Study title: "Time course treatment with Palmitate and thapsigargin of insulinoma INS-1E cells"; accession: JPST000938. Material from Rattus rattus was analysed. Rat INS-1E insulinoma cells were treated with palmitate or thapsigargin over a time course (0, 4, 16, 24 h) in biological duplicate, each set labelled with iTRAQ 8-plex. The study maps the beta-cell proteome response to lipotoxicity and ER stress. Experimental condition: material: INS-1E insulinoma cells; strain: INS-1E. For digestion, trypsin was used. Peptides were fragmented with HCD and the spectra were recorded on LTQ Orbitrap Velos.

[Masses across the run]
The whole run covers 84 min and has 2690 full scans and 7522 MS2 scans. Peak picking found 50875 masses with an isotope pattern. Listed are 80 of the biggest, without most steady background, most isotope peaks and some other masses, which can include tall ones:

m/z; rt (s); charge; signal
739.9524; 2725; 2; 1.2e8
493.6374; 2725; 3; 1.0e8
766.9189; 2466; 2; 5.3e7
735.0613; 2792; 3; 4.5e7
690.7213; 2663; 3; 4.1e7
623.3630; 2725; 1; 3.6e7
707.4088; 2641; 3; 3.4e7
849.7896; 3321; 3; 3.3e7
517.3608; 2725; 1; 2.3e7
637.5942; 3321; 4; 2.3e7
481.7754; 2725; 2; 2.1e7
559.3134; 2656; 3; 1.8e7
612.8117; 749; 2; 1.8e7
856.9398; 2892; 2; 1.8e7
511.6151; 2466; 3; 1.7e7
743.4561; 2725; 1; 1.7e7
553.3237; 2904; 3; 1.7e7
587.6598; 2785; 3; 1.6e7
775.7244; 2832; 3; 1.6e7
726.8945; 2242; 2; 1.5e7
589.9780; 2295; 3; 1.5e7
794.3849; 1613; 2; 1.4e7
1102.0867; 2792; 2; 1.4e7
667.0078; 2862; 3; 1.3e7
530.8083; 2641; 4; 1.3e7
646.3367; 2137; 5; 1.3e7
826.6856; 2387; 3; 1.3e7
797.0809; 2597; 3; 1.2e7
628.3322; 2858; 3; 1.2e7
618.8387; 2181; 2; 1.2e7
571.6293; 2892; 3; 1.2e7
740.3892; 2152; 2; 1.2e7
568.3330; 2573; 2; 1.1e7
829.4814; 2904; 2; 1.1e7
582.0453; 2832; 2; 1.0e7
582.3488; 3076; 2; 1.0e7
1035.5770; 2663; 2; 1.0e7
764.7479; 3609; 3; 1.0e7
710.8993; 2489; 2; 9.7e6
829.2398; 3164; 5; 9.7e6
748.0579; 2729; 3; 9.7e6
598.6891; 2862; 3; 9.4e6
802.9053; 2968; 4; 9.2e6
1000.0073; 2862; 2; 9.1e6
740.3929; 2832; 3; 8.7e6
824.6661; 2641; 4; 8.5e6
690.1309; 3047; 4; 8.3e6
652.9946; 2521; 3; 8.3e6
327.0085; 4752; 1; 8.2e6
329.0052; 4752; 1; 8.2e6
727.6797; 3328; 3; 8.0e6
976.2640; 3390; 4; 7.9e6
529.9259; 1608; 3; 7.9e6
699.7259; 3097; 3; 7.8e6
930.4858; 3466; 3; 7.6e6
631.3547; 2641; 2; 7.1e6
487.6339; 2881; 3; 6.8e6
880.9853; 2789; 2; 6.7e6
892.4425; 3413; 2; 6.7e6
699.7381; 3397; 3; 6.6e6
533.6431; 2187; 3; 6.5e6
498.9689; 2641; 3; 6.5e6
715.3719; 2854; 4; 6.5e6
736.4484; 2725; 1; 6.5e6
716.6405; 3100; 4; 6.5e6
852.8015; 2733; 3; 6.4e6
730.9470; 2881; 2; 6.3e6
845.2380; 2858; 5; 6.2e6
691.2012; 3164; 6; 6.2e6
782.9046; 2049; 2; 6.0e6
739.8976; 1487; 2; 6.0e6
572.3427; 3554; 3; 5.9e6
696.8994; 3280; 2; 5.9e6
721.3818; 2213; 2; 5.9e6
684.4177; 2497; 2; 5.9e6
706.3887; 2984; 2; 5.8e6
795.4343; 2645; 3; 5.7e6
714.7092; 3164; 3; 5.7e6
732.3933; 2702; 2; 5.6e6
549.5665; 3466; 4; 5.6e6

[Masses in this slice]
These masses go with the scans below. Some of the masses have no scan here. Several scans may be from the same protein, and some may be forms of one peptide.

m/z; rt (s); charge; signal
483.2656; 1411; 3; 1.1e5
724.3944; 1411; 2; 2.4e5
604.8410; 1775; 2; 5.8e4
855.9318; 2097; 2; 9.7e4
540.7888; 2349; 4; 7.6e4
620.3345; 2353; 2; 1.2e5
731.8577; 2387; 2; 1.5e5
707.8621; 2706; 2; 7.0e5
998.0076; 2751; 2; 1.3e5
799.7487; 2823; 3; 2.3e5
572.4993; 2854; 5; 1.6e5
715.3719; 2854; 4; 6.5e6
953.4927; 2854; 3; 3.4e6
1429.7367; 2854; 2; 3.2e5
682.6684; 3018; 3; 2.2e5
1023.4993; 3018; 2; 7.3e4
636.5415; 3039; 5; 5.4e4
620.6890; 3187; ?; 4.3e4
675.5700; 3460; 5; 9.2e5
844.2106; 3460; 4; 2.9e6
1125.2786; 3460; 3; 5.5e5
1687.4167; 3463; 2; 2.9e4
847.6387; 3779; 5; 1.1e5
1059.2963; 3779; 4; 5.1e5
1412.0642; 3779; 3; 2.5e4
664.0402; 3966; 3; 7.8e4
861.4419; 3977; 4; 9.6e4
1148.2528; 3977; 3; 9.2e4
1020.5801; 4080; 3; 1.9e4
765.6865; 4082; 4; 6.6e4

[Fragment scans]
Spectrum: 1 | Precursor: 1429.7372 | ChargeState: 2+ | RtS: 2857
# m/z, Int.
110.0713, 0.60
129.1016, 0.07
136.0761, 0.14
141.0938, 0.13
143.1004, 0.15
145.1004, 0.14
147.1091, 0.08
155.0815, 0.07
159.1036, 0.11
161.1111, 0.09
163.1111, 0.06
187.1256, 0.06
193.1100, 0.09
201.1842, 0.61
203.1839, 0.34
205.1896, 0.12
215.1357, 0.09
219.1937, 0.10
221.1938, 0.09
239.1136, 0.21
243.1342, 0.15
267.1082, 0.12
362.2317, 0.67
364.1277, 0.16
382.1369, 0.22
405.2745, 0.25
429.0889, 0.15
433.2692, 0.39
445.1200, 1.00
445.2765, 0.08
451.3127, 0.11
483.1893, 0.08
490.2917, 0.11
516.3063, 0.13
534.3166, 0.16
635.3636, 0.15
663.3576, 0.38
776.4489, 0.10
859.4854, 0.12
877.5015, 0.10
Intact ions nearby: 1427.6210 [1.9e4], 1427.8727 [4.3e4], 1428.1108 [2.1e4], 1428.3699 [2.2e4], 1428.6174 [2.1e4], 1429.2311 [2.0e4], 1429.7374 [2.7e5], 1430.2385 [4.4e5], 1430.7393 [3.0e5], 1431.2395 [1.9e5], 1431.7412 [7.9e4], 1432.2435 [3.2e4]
Identified fragments: 451.3127 is y1 +K[iTRAQ8plex], 362.2317 is b1 +[iTRAQ8plex]-G, 433.2692 is b2 +A, 534.3166 is b3 +T, 663.3576 is b4 +E, 776.4489 is b5 +L, 877.5015 is b6 +T, 516.3063 is b3-H2O, 859.4854 is b6-H2O, 405.2745 is a2, 635.3636 is a4, 364.1277 is HED-H2O internal, 382.1369 is HED internal, 110.0713 is H immonium, 136.0761 is Y immonium
Best match: [iTRAQ8plex]-GATELTHEDYM[Oxidation]EGILEVQAK[iTRAQ8plex] (prob. 90%)
Source protein: 26S proteasome regulatory subunit 6A (Psmc3, Q63569, Rattus norvegicus)

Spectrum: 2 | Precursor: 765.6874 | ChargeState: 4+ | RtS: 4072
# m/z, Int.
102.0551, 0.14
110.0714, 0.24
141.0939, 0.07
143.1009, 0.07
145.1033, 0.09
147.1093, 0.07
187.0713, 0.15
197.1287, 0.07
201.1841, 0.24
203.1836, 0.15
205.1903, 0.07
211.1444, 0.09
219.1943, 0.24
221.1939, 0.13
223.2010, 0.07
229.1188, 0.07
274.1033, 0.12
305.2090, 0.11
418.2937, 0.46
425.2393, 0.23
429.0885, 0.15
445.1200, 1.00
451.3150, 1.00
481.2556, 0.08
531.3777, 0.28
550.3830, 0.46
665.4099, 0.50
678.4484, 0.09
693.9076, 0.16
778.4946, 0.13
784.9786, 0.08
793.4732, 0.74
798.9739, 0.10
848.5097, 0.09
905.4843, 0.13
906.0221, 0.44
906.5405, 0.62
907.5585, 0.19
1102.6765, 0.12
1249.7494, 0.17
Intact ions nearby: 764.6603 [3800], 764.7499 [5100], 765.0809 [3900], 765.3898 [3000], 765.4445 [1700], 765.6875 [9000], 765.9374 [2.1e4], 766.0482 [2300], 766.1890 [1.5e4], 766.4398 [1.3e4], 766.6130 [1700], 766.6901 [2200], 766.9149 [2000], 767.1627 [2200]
Identified fragments: 451.3150 is y1 +K[iTRAQ8plex], 550.3830 is y2 +V, 665.4099 is y3 +D, 778.4946 is y4 +L, 418.2937 is b1 +[iTRAQ8plex]-L, 531.3777 is b2 +L, 678.4484 is b3 +F, 793.4732 is b4 +D, 1102.6765 is b7 +IPV, 1249.7494 is b8 +F, 693.9076 is b9^2 +H, 798.9739 is b11^2 +PL, 848.5097 is b12^2 +V, 906.0221 is b13^2 +D, 187.0713 is GE internal, 197.1287 is PV internal, 211.1444 is IP internal, 229.1188 is DI internal, 274.1033 is SGE internal, 425.2393 is DIPV internal, 481.2556 is PVFH internal, 102.0551 is E immonium, 110.0714 is H immonium, 305.2090 is intact tag
Best match: [iTRAQ8plex]-LLFDIPVFHPLVDPTSGELDVK[iTRAQ8plex] (prob. 99%)
Source protein: AKT-interacting protein (Aktip, Q5FVH4, Rattus norvegicus)

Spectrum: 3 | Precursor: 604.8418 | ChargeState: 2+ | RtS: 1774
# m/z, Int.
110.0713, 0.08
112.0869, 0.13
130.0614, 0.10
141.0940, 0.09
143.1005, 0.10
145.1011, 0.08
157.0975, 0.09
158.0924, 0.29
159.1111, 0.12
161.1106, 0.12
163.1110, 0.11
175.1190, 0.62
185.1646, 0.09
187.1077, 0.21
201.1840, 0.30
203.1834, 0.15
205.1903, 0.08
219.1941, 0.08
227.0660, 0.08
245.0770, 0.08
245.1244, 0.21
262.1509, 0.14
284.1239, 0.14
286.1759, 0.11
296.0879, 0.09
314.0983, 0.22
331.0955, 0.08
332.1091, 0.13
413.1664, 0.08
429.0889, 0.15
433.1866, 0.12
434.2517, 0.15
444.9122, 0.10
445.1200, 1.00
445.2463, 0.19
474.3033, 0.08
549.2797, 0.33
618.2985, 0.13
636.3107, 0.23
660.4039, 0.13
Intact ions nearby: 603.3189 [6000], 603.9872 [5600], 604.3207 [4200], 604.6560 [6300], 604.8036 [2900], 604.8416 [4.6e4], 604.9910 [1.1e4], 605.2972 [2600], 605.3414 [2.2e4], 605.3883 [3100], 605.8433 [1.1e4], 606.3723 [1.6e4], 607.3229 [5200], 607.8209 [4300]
Identified fragments: 175.1190 is y1 +R, 262.1509 is y2 +S, 474.3033 is y4 +VL, 660.4039 is y6 +SV, 434.2517 is b1 +[iTRAQ8plex]-E, 549.2797 is b2 +D, 636.3107 is b3 +S, 158.0924 is y1-NH3, 245.1244 is y2-NH3, 618.2985 is b3-H2O, 286.1759 is SVV internal, 112.0869 is R-NH3 immonium
Best match: [iTRAQ8plex]-EDSVVLSR (prob. 99%)
Source protein: Up-regulator of cell proliferation (Urgcp, A0A8I6AE57, Rattus norvegicus)

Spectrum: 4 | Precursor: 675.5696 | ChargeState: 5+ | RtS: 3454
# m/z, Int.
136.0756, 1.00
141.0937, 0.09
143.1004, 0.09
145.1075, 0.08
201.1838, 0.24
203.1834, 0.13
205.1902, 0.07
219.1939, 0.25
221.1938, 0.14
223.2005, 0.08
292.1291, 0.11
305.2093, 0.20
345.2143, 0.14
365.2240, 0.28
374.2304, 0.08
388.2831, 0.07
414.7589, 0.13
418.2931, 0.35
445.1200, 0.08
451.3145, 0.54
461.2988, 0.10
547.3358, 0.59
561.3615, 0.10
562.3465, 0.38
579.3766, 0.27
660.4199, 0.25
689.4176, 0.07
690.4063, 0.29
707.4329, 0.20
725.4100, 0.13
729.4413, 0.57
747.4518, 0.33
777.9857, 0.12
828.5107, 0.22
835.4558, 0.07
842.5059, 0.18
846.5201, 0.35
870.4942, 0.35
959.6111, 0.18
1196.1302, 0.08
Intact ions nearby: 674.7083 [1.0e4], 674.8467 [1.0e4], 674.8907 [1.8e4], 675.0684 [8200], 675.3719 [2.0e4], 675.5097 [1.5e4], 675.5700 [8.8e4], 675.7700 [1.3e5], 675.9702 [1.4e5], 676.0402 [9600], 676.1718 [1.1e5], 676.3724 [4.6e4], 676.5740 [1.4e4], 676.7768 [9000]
Identified fragments: 451.3145 is y1 +K[iTRAQ8plex], 579.3766 is y2 +Q, 707.4329 is y3 +Q, 870.4942 is y4 +Y, 418.2931 is b1 +[iTRAQ8plex]-L, 547.3358 is b2 +E, 660.4199 is b3 +L, 747.4518 is b4 +S, 846.5201 is b5 +V, 959.6111 is b6 +L, 777.9857 is b8^2 +YK[iTRAQ8plex], 842.5059 is b9^2 +E, 1196.1302 is b15^2, 561.3615 is y2-H2O, 562.3465 is y2-NH3, 689.4176 is y3-H2O, 690.4063 is y3-NH3, 729.4413 is b4-H2O, 828.5107 is b5-H2O, 292.1291 is YQ internal, 725.4100 is YK[iTRAQ8plex]E internal, 136.0756 is Y immonium, 305.2093 is intact tag
Best match: [iTRAQ8plex]-LELSVLYK[iTRAQ8plex]EYAEDDNIYQQK[iTRAQ8plex] (prob. 99%)
Source protein: Ubiquitin thioesterase OTUB1 (Otub1, B2RYG6, Rattus norvegicus)

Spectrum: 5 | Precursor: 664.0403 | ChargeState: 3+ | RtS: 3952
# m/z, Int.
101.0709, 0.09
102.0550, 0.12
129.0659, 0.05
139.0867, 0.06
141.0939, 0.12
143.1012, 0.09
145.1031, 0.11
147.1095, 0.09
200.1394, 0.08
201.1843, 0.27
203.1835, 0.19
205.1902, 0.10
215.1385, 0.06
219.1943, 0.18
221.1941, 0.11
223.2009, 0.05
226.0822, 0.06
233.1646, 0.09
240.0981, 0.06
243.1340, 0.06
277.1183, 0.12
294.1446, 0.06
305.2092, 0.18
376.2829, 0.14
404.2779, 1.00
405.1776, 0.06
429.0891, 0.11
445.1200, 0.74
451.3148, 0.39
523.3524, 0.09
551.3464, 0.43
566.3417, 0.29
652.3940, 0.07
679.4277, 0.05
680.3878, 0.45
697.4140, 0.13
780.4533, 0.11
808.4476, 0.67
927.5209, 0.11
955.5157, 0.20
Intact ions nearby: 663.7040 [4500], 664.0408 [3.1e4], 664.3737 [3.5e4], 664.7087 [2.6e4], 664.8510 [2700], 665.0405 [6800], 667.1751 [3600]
Identified fragments: 451.3148 is y1 +K[iTRAQ8plex], 566.3417 is y2 +D, 679.4277 is y3 +L, 404.2779 is b1 +[iTRAQ8plex]-V, 551.3464 is b2 +F, 680.3878 is b3 +E, 808.4476 is b4 +Q, 955.5157 is b5 +F, 376.2829 is a1, 523.3524 is a2, 652.3940 is a3, 780.4533 is a4, 927.5209 is a5, 215.1385 is LE-CO internal, 243.1340 is LE internal, 277.1183 is FE internal, 405.1776 is FEQ internal, 101.0709 is Q immonium, 102.0550 is E immonium, 305.2092 is intact tag
Best match: [iTRAQ8plex]-VFEQFLENLDK[iTRAQ8plex] (prob. 99%)
Source protein: DNA primase (Prim1, A0A8I6AML7, Rattus norvegicus)

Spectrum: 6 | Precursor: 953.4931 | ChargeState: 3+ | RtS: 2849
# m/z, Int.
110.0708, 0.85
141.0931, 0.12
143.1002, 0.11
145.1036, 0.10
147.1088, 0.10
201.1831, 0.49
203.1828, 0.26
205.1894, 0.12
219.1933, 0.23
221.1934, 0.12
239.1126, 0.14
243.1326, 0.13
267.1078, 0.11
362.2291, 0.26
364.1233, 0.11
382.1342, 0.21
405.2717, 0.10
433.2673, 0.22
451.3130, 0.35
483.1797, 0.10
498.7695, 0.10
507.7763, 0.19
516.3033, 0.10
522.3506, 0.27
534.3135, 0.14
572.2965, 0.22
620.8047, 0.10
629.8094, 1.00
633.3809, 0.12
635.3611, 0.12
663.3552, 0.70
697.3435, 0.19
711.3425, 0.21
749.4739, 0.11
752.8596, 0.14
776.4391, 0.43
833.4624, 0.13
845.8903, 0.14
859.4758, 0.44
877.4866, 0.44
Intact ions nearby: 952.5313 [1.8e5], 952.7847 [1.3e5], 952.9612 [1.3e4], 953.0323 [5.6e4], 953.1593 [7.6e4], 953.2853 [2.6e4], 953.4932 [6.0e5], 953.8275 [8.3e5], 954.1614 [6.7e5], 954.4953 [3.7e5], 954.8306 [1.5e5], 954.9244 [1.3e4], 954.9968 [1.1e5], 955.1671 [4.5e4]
The same neutral mass as scan 1, at another charge and at about the same time. Shared peaks include scan 1's b1, b2, b3, b4, b5, b6 and y1.
Identified fragments: 451.3130 is y1 +K[iTRAQ8plex], 522.3506 is y2 +A, 749.4739 is y4 +VQ, 362.2291 is b1 +[iTRAQ8plex]-G, 433.2673 is b2 +A, 534.3135 is b3 +T, 663.3552 is b4 +E, 776.4391 is b5 +L, 877.4866 is b6 +T, 507.7763 is b7^2 +H, 572.2965 is b8^2 +E, 629.8094 is b9^2 +D, 711.3425 is b10^2 +Y, 633.3809 is y3-NH3, 516.3033 is b3-H2O, 859.4758 is b6-H2O, 498.7695 is b7-H2O^2, 620.8047 is b9-H2O^2, 405.2717 is a2, 635.3611 is a4, 239.1126 is TH internal, 243.1326 is EL internal, 267.1078 is HE internal, 364.1233 is HED-H2O internal, 382.1342 is HED internal, 483.1797 is THED internal, 110.0708 is H immonium
Best match: [iTRAQ8plex]-GATELTHEDYM[Oxidation]EGILEVQAK[iTRAQ8plex] (prob. 99%)
Source protein: 26S proteasome regulatory subunit 6A (Psmc3, Q63569, Rattus norvegicus)

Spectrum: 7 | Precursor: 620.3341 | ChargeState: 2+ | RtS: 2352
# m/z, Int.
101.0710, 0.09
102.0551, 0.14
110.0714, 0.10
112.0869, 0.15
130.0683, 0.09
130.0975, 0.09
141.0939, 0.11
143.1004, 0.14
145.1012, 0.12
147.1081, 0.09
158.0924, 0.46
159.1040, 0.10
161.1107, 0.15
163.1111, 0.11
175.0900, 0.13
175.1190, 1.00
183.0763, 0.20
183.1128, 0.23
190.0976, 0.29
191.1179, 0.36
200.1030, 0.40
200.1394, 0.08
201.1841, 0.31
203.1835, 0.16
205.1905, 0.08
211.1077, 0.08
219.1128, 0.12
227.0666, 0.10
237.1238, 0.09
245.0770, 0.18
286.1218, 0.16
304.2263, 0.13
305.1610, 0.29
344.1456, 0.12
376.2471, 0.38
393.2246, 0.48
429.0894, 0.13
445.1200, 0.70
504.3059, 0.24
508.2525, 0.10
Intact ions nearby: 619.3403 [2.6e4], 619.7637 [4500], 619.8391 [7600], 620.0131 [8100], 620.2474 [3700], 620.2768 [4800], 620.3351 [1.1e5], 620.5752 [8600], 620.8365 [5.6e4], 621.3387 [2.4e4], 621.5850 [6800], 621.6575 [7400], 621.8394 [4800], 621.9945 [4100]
Identified fragments: 175.1190 is y1 +R, 393.2246 is y3 +AF, 508.2525 is y4 +D, 376.2471 is b1 +[iTRAQ8plex]-A, 504.3059 is b2 +Q, 158.0924 is y1-NH3, 305.1610 is y2-NH3, 344.1456 is VED internal, 101.0710 is Q immonium, 102.0551 is E immonium, 112.0869 is R-NH3 immonium
Best match: [iTRAQ8plex]-AQVEDAFR (prob. 99%)
Source protein: Fatty acid synthase (Fasn, P12785, Rattus norvegicus)

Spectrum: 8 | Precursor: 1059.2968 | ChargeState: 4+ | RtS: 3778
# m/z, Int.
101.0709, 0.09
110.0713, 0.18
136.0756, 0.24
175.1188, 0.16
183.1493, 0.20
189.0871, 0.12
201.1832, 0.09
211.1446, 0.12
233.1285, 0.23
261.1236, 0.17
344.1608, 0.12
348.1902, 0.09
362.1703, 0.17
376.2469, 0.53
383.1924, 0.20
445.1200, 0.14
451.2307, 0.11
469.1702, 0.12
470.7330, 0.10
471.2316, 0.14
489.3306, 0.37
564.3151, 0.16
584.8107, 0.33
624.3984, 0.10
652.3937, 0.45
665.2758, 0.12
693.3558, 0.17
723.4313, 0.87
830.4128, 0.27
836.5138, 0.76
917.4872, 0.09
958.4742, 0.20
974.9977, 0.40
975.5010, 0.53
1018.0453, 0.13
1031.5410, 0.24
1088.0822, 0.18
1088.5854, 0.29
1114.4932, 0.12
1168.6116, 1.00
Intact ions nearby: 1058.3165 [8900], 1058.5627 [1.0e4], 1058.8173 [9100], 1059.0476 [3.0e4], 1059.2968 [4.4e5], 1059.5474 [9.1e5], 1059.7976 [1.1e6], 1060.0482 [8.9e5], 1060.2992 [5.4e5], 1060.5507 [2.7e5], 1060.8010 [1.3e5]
Identified fragments: 175.1188 is y1 +R, 451.2307 is y3 +FE, 564.3151 is y4 +L, 693.3558 is y5 +E, 830.4128 is y6 +H, 958.4742 is y7 +Q, 1168.6116 is y9 +PI, 584.8107 is y9^2, 376.2469 is b1 +[iTRAQ8plex]-A, 489.3306 is b2 +L, 652.3937 is b3 +Y, 723.4313 is b4 +A, 836.5138 is b5 +I, 917.4872 is b14^2, 974.9977 is b15^2 +D, 1031.5410 is b16^2 +I, 1088.0822 is b17^2 +L, 470.7330 is y7-H2O^2, 471.2316 is y7-NH3^2, 624.3984 is a3, 183.1493 is IP-CO internal, 189.0871 is TS internal, 211.1446 is IP internal, 233.1285 is PY-CO internal, 261.1236 is PY internal, 344.1608 is PYT-H2O internal, 348.1902 is LYA internal, 362.1703 is PYT internal, 383.1924 is PGLD internal, 469.1702 is SHED internal, 665.2758 is PYTSTD internal, 101.0709 is Q immonium, 110.0713 is H immonium, 136.0756 is Y immonium, 975.5010 is b15^2+i, 1088.5854 is b17^2+i
Best match: [iTRAQ8plex]-ALYAIPGLDYVSHEDILPYTSTDQVPIQHELFER (prob. 90%)
Source protein: DNA polymerase delta interacting protein 2 (Poldip2, A0A8I6A984, Rattus norvegicus)

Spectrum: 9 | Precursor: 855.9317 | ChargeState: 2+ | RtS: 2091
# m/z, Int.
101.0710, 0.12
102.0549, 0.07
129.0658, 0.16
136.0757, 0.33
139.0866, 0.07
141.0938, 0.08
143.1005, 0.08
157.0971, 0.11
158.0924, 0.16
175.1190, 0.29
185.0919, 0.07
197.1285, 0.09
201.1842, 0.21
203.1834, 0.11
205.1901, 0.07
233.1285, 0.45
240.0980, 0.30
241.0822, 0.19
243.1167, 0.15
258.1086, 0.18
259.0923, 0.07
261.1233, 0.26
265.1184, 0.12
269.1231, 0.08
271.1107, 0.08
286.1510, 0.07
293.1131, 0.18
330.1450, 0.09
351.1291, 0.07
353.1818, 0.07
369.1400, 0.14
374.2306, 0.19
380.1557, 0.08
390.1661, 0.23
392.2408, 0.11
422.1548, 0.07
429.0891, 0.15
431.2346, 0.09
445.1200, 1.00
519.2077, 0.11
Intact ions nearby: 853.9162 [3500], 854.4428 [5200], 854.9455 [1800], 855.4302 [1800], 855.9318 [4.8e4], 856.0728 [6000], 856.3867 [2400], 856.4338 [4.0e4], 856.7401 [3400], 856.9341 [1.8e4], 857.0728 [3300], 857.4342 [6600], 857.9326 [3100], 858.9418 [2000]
Identified fragments: 175.1190 is y1 +R, 431.2346 is y3 +QQ, 392.2408 is b1 +[iTRAQ8plex]-S, 158.0924 is y1-NH3, 286.1510 is y2-NH3, 101.0710 is Q immonium, 102.0549 is E immonium, 136.0757 is Y immonium
Best match: [iTRAQ8plex]-SPYEEQLEQQR (prob. 90%)
Source protein: Golgi integral membrane protein 4 (Golim4, Q5BJK8, Rattus norvegicus)

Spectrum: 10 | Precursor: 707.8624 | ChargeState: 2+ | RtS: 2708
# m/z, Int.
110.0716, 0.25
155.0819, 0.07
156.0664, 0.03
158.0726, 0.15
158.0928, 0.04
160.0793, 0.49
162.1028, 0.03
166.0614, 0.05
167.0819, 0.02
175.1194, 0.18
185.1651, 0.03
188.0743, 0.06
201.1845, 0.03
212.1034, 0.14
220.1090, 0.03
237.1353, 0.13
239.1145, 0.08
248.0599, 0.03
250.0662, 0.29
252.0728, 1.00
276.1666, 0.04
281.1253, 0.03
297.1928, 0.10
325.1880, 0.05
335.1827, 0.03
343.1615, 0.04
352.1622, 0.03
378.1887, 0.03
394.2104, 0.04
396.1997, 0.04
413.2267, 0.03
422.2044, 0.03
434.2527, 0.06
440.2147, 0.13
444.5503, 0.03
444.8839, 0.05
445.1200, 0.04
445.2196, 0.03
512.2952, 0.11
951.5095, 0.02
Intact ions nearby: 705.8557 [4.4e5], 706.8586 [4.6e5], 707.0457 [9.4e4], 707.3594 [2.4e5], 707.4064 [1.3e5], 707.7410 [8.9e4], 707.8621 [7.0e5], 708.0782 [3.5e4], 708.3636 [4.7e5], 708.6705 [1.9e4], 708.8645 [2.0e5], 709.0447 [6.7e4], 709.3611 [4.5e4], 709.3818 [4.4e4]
Identified fragments: no assignments
Best match: none found

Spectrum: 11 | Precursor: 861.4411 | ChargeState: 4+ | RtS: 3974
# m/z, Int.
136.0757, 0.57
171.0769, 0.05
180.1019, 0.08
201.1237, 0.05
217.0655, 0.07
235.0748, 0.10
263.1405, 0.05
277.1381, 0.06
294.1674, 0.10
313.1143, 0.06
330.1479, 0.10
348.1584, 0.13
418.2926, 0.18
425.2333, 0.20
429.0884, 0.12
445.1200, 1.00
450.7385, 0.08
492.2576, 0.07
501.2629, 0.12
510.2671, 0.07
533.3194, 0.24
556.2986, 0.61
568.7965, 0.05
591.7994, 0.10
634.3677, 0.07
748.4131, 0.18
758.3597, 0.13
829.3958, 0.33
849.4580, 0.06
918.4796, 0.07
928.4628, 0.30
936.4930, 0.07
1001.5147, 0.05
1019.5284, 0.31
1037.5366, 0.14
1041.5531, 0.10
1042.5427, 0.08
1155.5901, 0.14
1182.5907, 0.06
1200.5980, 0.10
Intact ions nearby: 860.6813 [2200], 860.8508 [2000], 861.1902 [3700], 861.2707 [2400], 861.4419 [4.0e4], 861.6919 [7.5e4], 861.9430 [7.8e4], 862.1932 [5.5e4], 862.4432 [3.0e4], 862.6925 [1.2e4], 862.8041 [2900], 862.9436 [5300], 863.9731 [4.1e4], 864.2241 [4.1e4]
Identified fragments: 263.1405 is y2 +PF, 556.2986 is y4 +HR, 758.3597 is y6 +SD, 829.3958 is y7 +A, 277.1381 is y7^3, 928.4628 is y8 +V, 1041.5531 is y9 +I, 1155.5901 is y10 +N, 418.2926 is b1 +[iTRAQ8plex]-L, 533.3194 is b2 +D, 634.3677 is b3 +T, 748.4131 is b4 +N, 849.4580 is b5 +T, 936.4930 is b6 +S, 1037.5366 is b7 +T, 1200.5980 is b8 +Y, 918.4796 is b6-H2O, 1019.5284 is b7-H2O, 1182.5907 is b8-H2O, 201.1237 is SL internal, 217.0655 is M[Oxidation]S-H2O internal, 235.0748 is M[Oxidation]S internal, 294.1674 is HR internal, 330.1479 is LM[Oxidation]S-H2O internal, 348.1584 is LM[Oxidation]S internal, 136.0757 is Y immonium, 1042.5427 is y9+i
Best match: [iTRAQ8plex]-LDTNTSTYLM[Oxidation]SLLANDTLNIVASDHRPF (prob. 99%)
Source protein: Dihydropyrimidinase-related protein 5 (Dpysl5, Q9JHU0, Rattus norvegicus)

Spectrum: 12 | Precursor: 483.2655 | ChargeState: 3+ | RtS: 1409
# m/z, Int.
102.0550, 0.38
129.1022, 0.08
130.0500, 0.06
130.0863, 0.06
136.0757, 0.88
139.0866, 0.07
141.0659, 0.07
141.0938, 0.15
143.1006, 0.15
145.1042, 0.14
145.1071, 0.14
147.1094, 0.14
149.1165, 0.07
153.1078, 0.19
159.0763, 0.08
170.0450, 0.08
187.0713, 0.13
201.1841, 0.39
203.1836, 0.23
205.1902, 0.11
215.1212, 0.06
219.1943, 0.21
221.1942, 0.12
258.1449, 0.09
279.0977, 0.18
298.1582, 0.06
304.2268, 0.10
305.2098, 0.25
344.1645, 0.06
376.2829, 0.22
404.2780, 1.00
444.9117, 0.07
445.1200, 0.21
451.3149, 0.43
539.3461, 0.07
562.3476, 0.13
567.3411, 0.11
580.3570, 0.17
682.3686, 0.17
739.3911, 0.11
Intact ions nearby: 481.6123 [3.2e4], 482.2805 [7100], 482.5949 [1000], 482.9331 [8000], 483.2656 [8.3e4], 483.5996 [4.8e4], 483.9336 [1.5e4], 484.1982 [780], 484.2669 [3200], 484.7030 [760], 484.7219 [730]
Identified fragments: 451.3149 is y1 +K[iTRAQ8plex], 580.3570 is y2 +E, 404.2780 is b1 +[iTRAQ8plex]-V, 567.3411 is b2 +Y, 682.3686 is b3 +D, 739.3911 is b4 +G, 562.3476 is y2-H2O, 376.2829 is a1, 539.3461 is a2, 159.0763 is GE-CO internal, 187.0713 is GE internal, 279.0977 is YD internal, 102.0550 is E immonium, 136.0757 is Y immonium, 305.2098 is intact tag
Best match: [iTRAQ8plex]-VYDGEEK[iTRAQ8plex] (prob. 99%)
Source protein: Vacuolar protein-sorting-associated protein 36 (Vps36, P0C0A2, Rattus norvegicus)

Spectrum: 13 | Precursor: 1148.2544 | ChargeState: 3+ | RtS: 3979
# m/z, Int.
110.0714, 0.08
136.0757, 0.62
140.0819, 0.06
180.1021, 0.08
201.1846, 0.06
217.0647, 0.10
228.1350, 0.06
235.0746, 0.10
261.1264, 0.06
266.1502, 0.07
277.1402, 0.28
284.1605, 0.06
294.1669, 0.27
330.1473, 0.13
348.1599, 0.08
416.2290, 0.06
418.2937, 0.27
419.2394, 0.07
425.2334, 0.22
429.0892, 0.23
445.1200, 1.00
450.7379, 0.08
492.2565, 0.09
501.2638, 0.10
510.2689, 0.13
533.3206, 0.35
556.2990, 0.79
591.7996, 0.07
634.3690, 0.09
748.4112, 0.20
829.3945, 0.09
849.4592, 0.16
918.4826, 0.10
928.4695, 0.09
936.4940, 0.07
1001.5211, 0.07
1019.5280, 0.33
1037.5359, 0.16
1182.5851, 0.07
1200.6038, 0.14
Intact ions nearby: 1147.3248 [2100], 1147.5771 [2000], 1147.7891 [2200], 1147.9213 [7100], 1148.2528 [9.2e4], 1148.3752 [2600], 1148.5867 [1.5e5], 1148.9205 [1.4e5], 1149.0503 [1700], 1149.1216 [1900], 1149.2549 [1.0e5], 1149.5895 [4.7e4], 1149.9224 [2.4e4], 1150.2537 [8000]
The same neutral mass as scan 11, at another charge and at about the same time. Shared peaks include scan 11's b4, b5, b6, b7, b8, y4, y7 and y8.
Identified fragments: 419.2394 is y3 +RPF, 556.2990 is y4 +H, 829.3945 is y7 +ASD, 928.4695 is y8 +V, 418.2937 is b1 +[iTRAQ8plex]-L, 533.3206 is b2 +D, 634.3690 is b3 +T, 748.4112 is b4 +N, 849.4592 is b5 +T, 936.4940 is b6 +S, 1037.5359 is b7 +T, 1200.6038 is b8 +Y, 918.4826 is b6-H2O, 1019.5280 is b7-H2O, 1182.5851 is b8-H2O, 217.0647 is M[Oxidation]S-H2O internal, 228.1350 is LN internal, 235.0746 is M[Oxidation]S internal, 261.1264 is LM[Oxidation] internal, 294.1669 is HR internal, 330.1473 is LM[Oxidation]S-H2O internal, 348.1599 is LM[Oxidation]S internal, 110.0714 is H immonium, 136.0757 is Y immonium
Best match: [iTRAQ8plex]-LDTNTSTYLM[Oxidation]SLLANDTLNIVASDHRPF (prob. 90%)
Source protein: Dihydropyrimidinase-related protein 5 (Dpysl5, Q9JHU0, Rattus norvegicus)

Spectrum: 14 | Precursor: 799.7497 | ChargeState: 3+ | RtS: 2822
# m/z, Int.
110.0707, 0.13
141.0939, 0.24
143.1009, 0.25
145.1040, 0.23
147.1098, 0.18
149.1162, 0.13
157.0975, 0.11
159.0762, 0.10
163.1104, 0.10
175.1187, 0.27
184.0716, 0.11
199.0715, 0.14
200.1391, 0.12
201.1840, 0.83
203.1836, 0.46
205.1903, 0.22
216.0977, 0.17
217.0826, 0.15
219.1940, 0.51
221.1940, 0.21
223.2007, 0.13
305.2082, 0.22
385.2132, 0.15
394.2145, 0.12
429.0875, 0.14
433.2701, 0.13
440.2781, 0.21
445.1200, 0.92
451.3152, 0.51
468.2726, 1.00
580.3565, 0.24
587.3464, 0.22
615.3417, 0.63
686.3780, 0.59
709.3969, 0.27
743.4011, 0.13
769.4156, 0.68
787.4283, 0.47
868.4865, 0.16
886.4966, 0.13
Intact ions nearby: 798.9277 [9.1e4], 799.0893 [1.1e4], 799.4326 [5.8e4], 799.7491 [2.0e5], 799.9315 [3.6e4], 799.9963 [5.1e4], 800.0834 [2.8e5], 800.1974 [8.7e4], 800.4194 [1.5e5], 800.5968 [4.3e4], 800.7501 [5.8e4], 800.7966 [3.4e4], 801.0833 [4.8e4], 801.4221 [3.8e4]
Identified fragments: 451.3152 is y1 +K[iTRAQ8plex], 580.3565 is y2 +E, 709.3969 is y3 +E, 468.2726 is b1 +[iTRAQ8plex]-Y, 615.3417 is b2 +F, 686.3780 is b3 +A, 787.4283 is b4 +T, 886.4966 is b5 +V, 769.4156 is b4-H2O, 868.4865 is b5-H2O, 440.2781 is a1, 587.3464 is a2, 157.0975 is VG internal, 159.0762 is SA internal, 199.0715 is DT-H2O internal, 216.0977 is TN internal, 217.0826 is DT internal, 305.2082 is intact tag
Best match: [iTRAQ8plex]-YFATVGGSASDTNIEEK[iTRAQ8plex] (prob. 50%); or [iTRAQ8plex]-YFATVSGSASEANVEEK[iTRAQ8plex] (prob. 45%)
Source protein: Unconventional myosin-Vb (Myo5b, P70569, Rattus norvegicus), if the peptide is right

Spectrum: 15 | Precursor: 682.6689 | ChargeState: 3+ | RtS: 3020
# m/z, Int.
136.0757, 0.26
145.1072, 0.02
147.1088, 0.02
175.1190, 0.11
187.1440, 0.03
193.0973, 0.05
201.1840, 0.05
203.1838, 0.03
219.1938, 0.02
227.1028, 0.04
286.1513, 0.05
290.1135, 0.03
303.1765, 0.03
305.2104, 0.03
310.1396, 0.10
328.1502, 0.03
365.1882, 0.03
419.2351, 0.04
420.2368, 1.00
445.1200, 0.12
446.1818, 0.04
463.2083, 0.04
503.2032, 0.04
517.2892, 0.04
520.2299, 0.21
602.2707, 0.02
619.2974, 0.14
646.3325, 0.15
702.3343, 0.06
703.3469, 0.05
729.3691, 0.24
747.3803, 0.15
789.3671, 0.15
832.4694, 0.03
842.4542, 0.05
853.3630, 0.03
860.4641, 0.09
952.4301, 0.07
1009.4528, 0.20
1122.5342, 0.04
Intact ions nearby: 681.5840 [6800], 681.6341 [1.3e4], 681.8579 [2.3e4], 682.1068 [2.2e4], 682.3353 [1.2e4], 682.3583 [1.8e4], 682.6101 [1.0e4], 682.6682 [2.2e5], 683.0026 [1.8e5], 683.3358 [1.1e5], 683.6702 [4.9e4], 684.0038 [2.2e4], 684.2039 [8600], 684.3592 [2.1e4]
Identified fragments: 175.1190 is y1 +R, 303.1765 is y2 +Q, 463.2083 is y3 +C[Carbamidomethyl], 520.2299 is y4 +G, 619.2974 is y5 +V, 853.3630 is y7 +SM[Oxidation], 420.2368 is b1 +[iTRAQ8plex]-D, 517.2892 is b2 +P, 646.3325 is b3 +E, 747.3803 is b4 +T, 860.4641 is b5 +L, 286.1513 is y2-NH3, 446.1818 is y3-NH3, 503.2032 is y4-NH3, 602.2707 is y5-NH3, 702.3343 is y6-CH4SO, 789.3671 is y7-CH4SO, 952.4301 is y8-CH4SO, 1009.4528 is y9-CH4SO, 1122.5342 is y10-CH4SO, 729.3691 is b4-H2O, 842.4542 is b5-H2O, 832.4694 is a5, 227.1028 is PE internal, 310.1396 is PET-H2O internal, 328.1502 is PET internal, 136.0757 is Y immonium, 305.2104 is intact tag, 703.3469 is y6-CH4SO+i
Best match: [iTRAQ8plex]-DPETLLGYSM[Oxidation]VGC[Carbamidomethyl]QR (prob. 99%)
Source protein: Fatty acid synthase (Fasn, P12785, Rattus norvegicus)

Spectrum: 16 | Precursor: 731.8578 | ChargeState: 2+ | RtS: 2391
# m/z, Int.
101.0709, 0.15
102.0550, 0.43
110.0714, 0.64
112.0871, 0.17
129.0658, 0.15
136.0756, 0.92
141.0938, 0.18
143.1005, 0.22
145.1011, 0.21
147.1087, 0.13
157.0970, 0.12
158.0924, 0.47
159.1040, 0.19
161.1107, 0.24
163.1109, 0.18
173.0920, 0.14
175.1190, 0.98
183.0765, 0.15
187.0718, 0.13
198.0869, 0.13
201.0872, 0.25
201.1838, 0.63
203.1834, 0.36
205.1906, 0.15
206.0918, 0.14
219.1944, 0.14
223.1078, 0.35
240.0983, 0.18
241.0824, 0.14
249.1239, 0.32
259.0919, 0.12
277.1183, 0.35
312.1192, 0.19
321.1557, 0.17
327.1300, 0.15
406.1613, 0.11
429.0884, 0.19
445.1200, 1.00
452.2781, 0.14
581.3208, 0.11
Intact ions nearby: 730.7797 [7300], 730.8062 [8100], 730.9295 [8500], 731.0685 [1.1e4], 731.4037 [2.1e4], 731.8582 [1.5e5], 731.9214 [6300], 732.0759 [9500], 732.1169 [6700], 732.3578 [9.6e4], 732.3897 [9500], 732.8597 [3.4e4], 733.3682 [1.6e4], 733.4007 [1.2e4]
Identified fragments: 175.1190 is y1 +R, 452.2781 is b1 +[iTRAQ8plex]-F, 581.3208 is b2 +E, 158.0924 is y1-NH3, 321.1557 is y2-NH3, 101.0709 is Q immonium, 102.0550 is E immonium, 112.0871 is R-NH3 immonium, 136.0756 is Y immonium
Best match: [iTRAQ8plex]-FEEAEQSYR (prob. 90%)
Source protein: Protein O-mannosyl-transferase TMTC4 (Tmtc4, F1MAQ6, Rattus norvegicus)

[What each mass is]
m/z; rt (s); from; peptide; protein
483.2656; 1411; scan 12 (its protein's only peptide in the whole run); [iTRAQ8plex]-VYDGEEK[iTRAQ8plex]; Vps36 (rests on one peptide)
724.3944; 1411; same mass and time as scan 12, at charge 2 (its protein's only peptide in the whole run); [iTRAQ8plex]-VYDGEEK[iTRAQ8plex]; Vps36 (rests on one peptide)
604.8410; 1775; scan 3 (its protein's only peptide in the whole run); [iTRAQ8plex]-EDSVVLSR; Urgcp (rests on one peptide)
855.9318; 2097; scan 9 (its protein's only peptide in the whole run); [iTRAQ8plex]-SPYEEQLEQQR; Golim4 (rests on one peptide)
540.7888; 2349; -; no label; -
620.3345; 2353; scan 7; [iTRAQ8plex]-AQVEDAFR; Fasn
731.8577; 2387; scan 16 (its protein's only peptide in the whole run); [iTRAQ8plex]-FEEAEQSYR; Tmtc4 (rests on one peptide)
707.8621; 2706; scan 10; no label; -
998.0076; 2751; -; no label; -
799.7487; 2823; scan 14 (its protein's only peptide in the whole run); [iTRAQ8plex]-YFATVGGSASDTNIEEK[iTRAQ8plex] (uncertain); Myo5b, if the peptide is right (rests on one peptide)
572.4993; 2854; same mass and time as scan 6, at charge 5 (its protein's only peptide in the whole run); [iTRAQ8plex]-GATELTHEDYM[Oxidation]EGILEVQAK[iTRAQ8plex]; Psmc3 (rests on one peptide)
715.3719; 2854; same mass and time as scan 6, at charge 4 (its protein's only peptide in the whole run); [iTRAQ8plex]-GATELTHEDYM[Oxidation]EGILEVQAK[iTRAQ8plex]; Psmc3 (rests on one peptide)
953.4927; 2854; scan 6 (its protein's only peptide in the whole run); [iTRAQ8plex]-GATELTHEDYM[Oxidation]EGILEVQAK[iTRAQ8plex]; Psmc3 (rests on one peptide)
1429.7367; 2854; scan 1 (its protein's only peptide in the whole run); [iTRAQ8plex]-GATELTHEDYM[Oxidation]EGILEVQAK[iTRAQ8plex]; Psmc3 (rests on one peptide)
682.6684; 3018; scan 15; [iTRAQ8plex]-DPETLLGYSM[Oxidation]VGC[Carbamidomethyl]QR; Fasn
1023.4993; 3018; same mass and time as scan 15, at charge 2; [iTRAQ8plex]-DPETLLGYSM[Oxidation]VGC[Carbamidomethyl]QR; Fasn
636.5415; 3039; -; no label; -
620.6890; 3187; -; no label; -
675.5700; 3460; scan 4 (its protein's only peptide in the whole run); [iTRAQ8plex]-LELSVLYK[iTRAQ8plex]EYAEDDNIYQQK[iTRAQ8plex]; Otub1 (rests on one peptide)
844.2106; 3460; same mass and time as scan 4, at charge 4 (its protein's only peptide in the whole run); [iTRAQ8plex]-LELSVLYK[iTRAQ8plex]EYAEDDNIYQQK[iTRAQ8plex]; Otub1 (rests on one peptide)
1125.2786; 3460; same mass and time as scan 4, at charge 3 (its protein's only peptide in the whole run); [iTRAQ8plex]-LELSVLYK[iTRAQ8plex]EYAEDDNIYQQK[iTRAQ8plex]; Otub1 (rests on one peptide)
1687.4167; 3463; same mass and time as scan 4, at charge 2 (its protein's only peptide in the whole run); [iTRAQ8plex]-LELSVLYK[iTRAQ8plex]EYAEDDNIYQQK[iTRAQ8plex]; Otub1 (rests on one peptide)
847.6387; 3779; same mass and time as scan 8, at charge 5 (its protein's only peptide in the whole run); [iTRAQ8plex]-ALYAIPGLDYVSHEDILPYTSTDQVPIQHELFER; Poldip2 (rests on one peptide)
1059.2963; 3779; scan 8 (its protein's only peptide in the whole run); [iTRAQ8plex]-ALYAIPGLDYVSHEDILPYTSTDQVPIQHELFER; Poldip2 (rests on one peptide)
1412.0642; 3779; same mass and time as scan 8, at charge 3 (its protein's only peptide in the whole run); [iTRAQ8plex]-ALYAIPGLDYVSHEDILPYTSTDQVPIQHELFER; Poldip2 (rests on one peptide)
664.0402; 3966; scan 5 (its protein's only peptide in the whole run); [iTRAQ8plex]-VFEQFLENLDK[iTRAQ8plex]; Prim1 (rests on one peptide)
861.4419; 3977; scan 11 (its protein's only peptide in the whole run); [iTRAQ8plex]-LDTNTSTYLM[Oxidation]SLLANDTLNIVASDHRPF; Dpysl5 (rests on one peptide)
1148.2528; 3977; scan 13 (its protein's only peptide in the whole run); [iTRAQ8plex]-LDTNTSTYLM[Oxidation]SLLANDTLNIVASDHRPF; Dpysl5 (rests on one peptide)
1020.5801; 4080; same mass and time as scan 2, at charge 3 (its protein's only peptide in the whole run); [iTRAQ8plex]-LLFDIPVFHPLVDPTSGELDVK[iTRAQ8plex]; Aktip (rests on one peptide)
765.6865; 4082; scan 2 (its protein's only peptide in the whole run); [iTRAQ8plex]-LLFDIPVFHPLVDPTSGELDVK[iTRAQ8plex]; Aktip (rests on one peptide)

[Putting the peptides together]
- Scans 7 and 15: 2 peptides of Fatty acid synthase (Fasn, P12785, Rattus norvegicus). These scans cover residues 123-137 and 1828-1835 of its 2505 residues.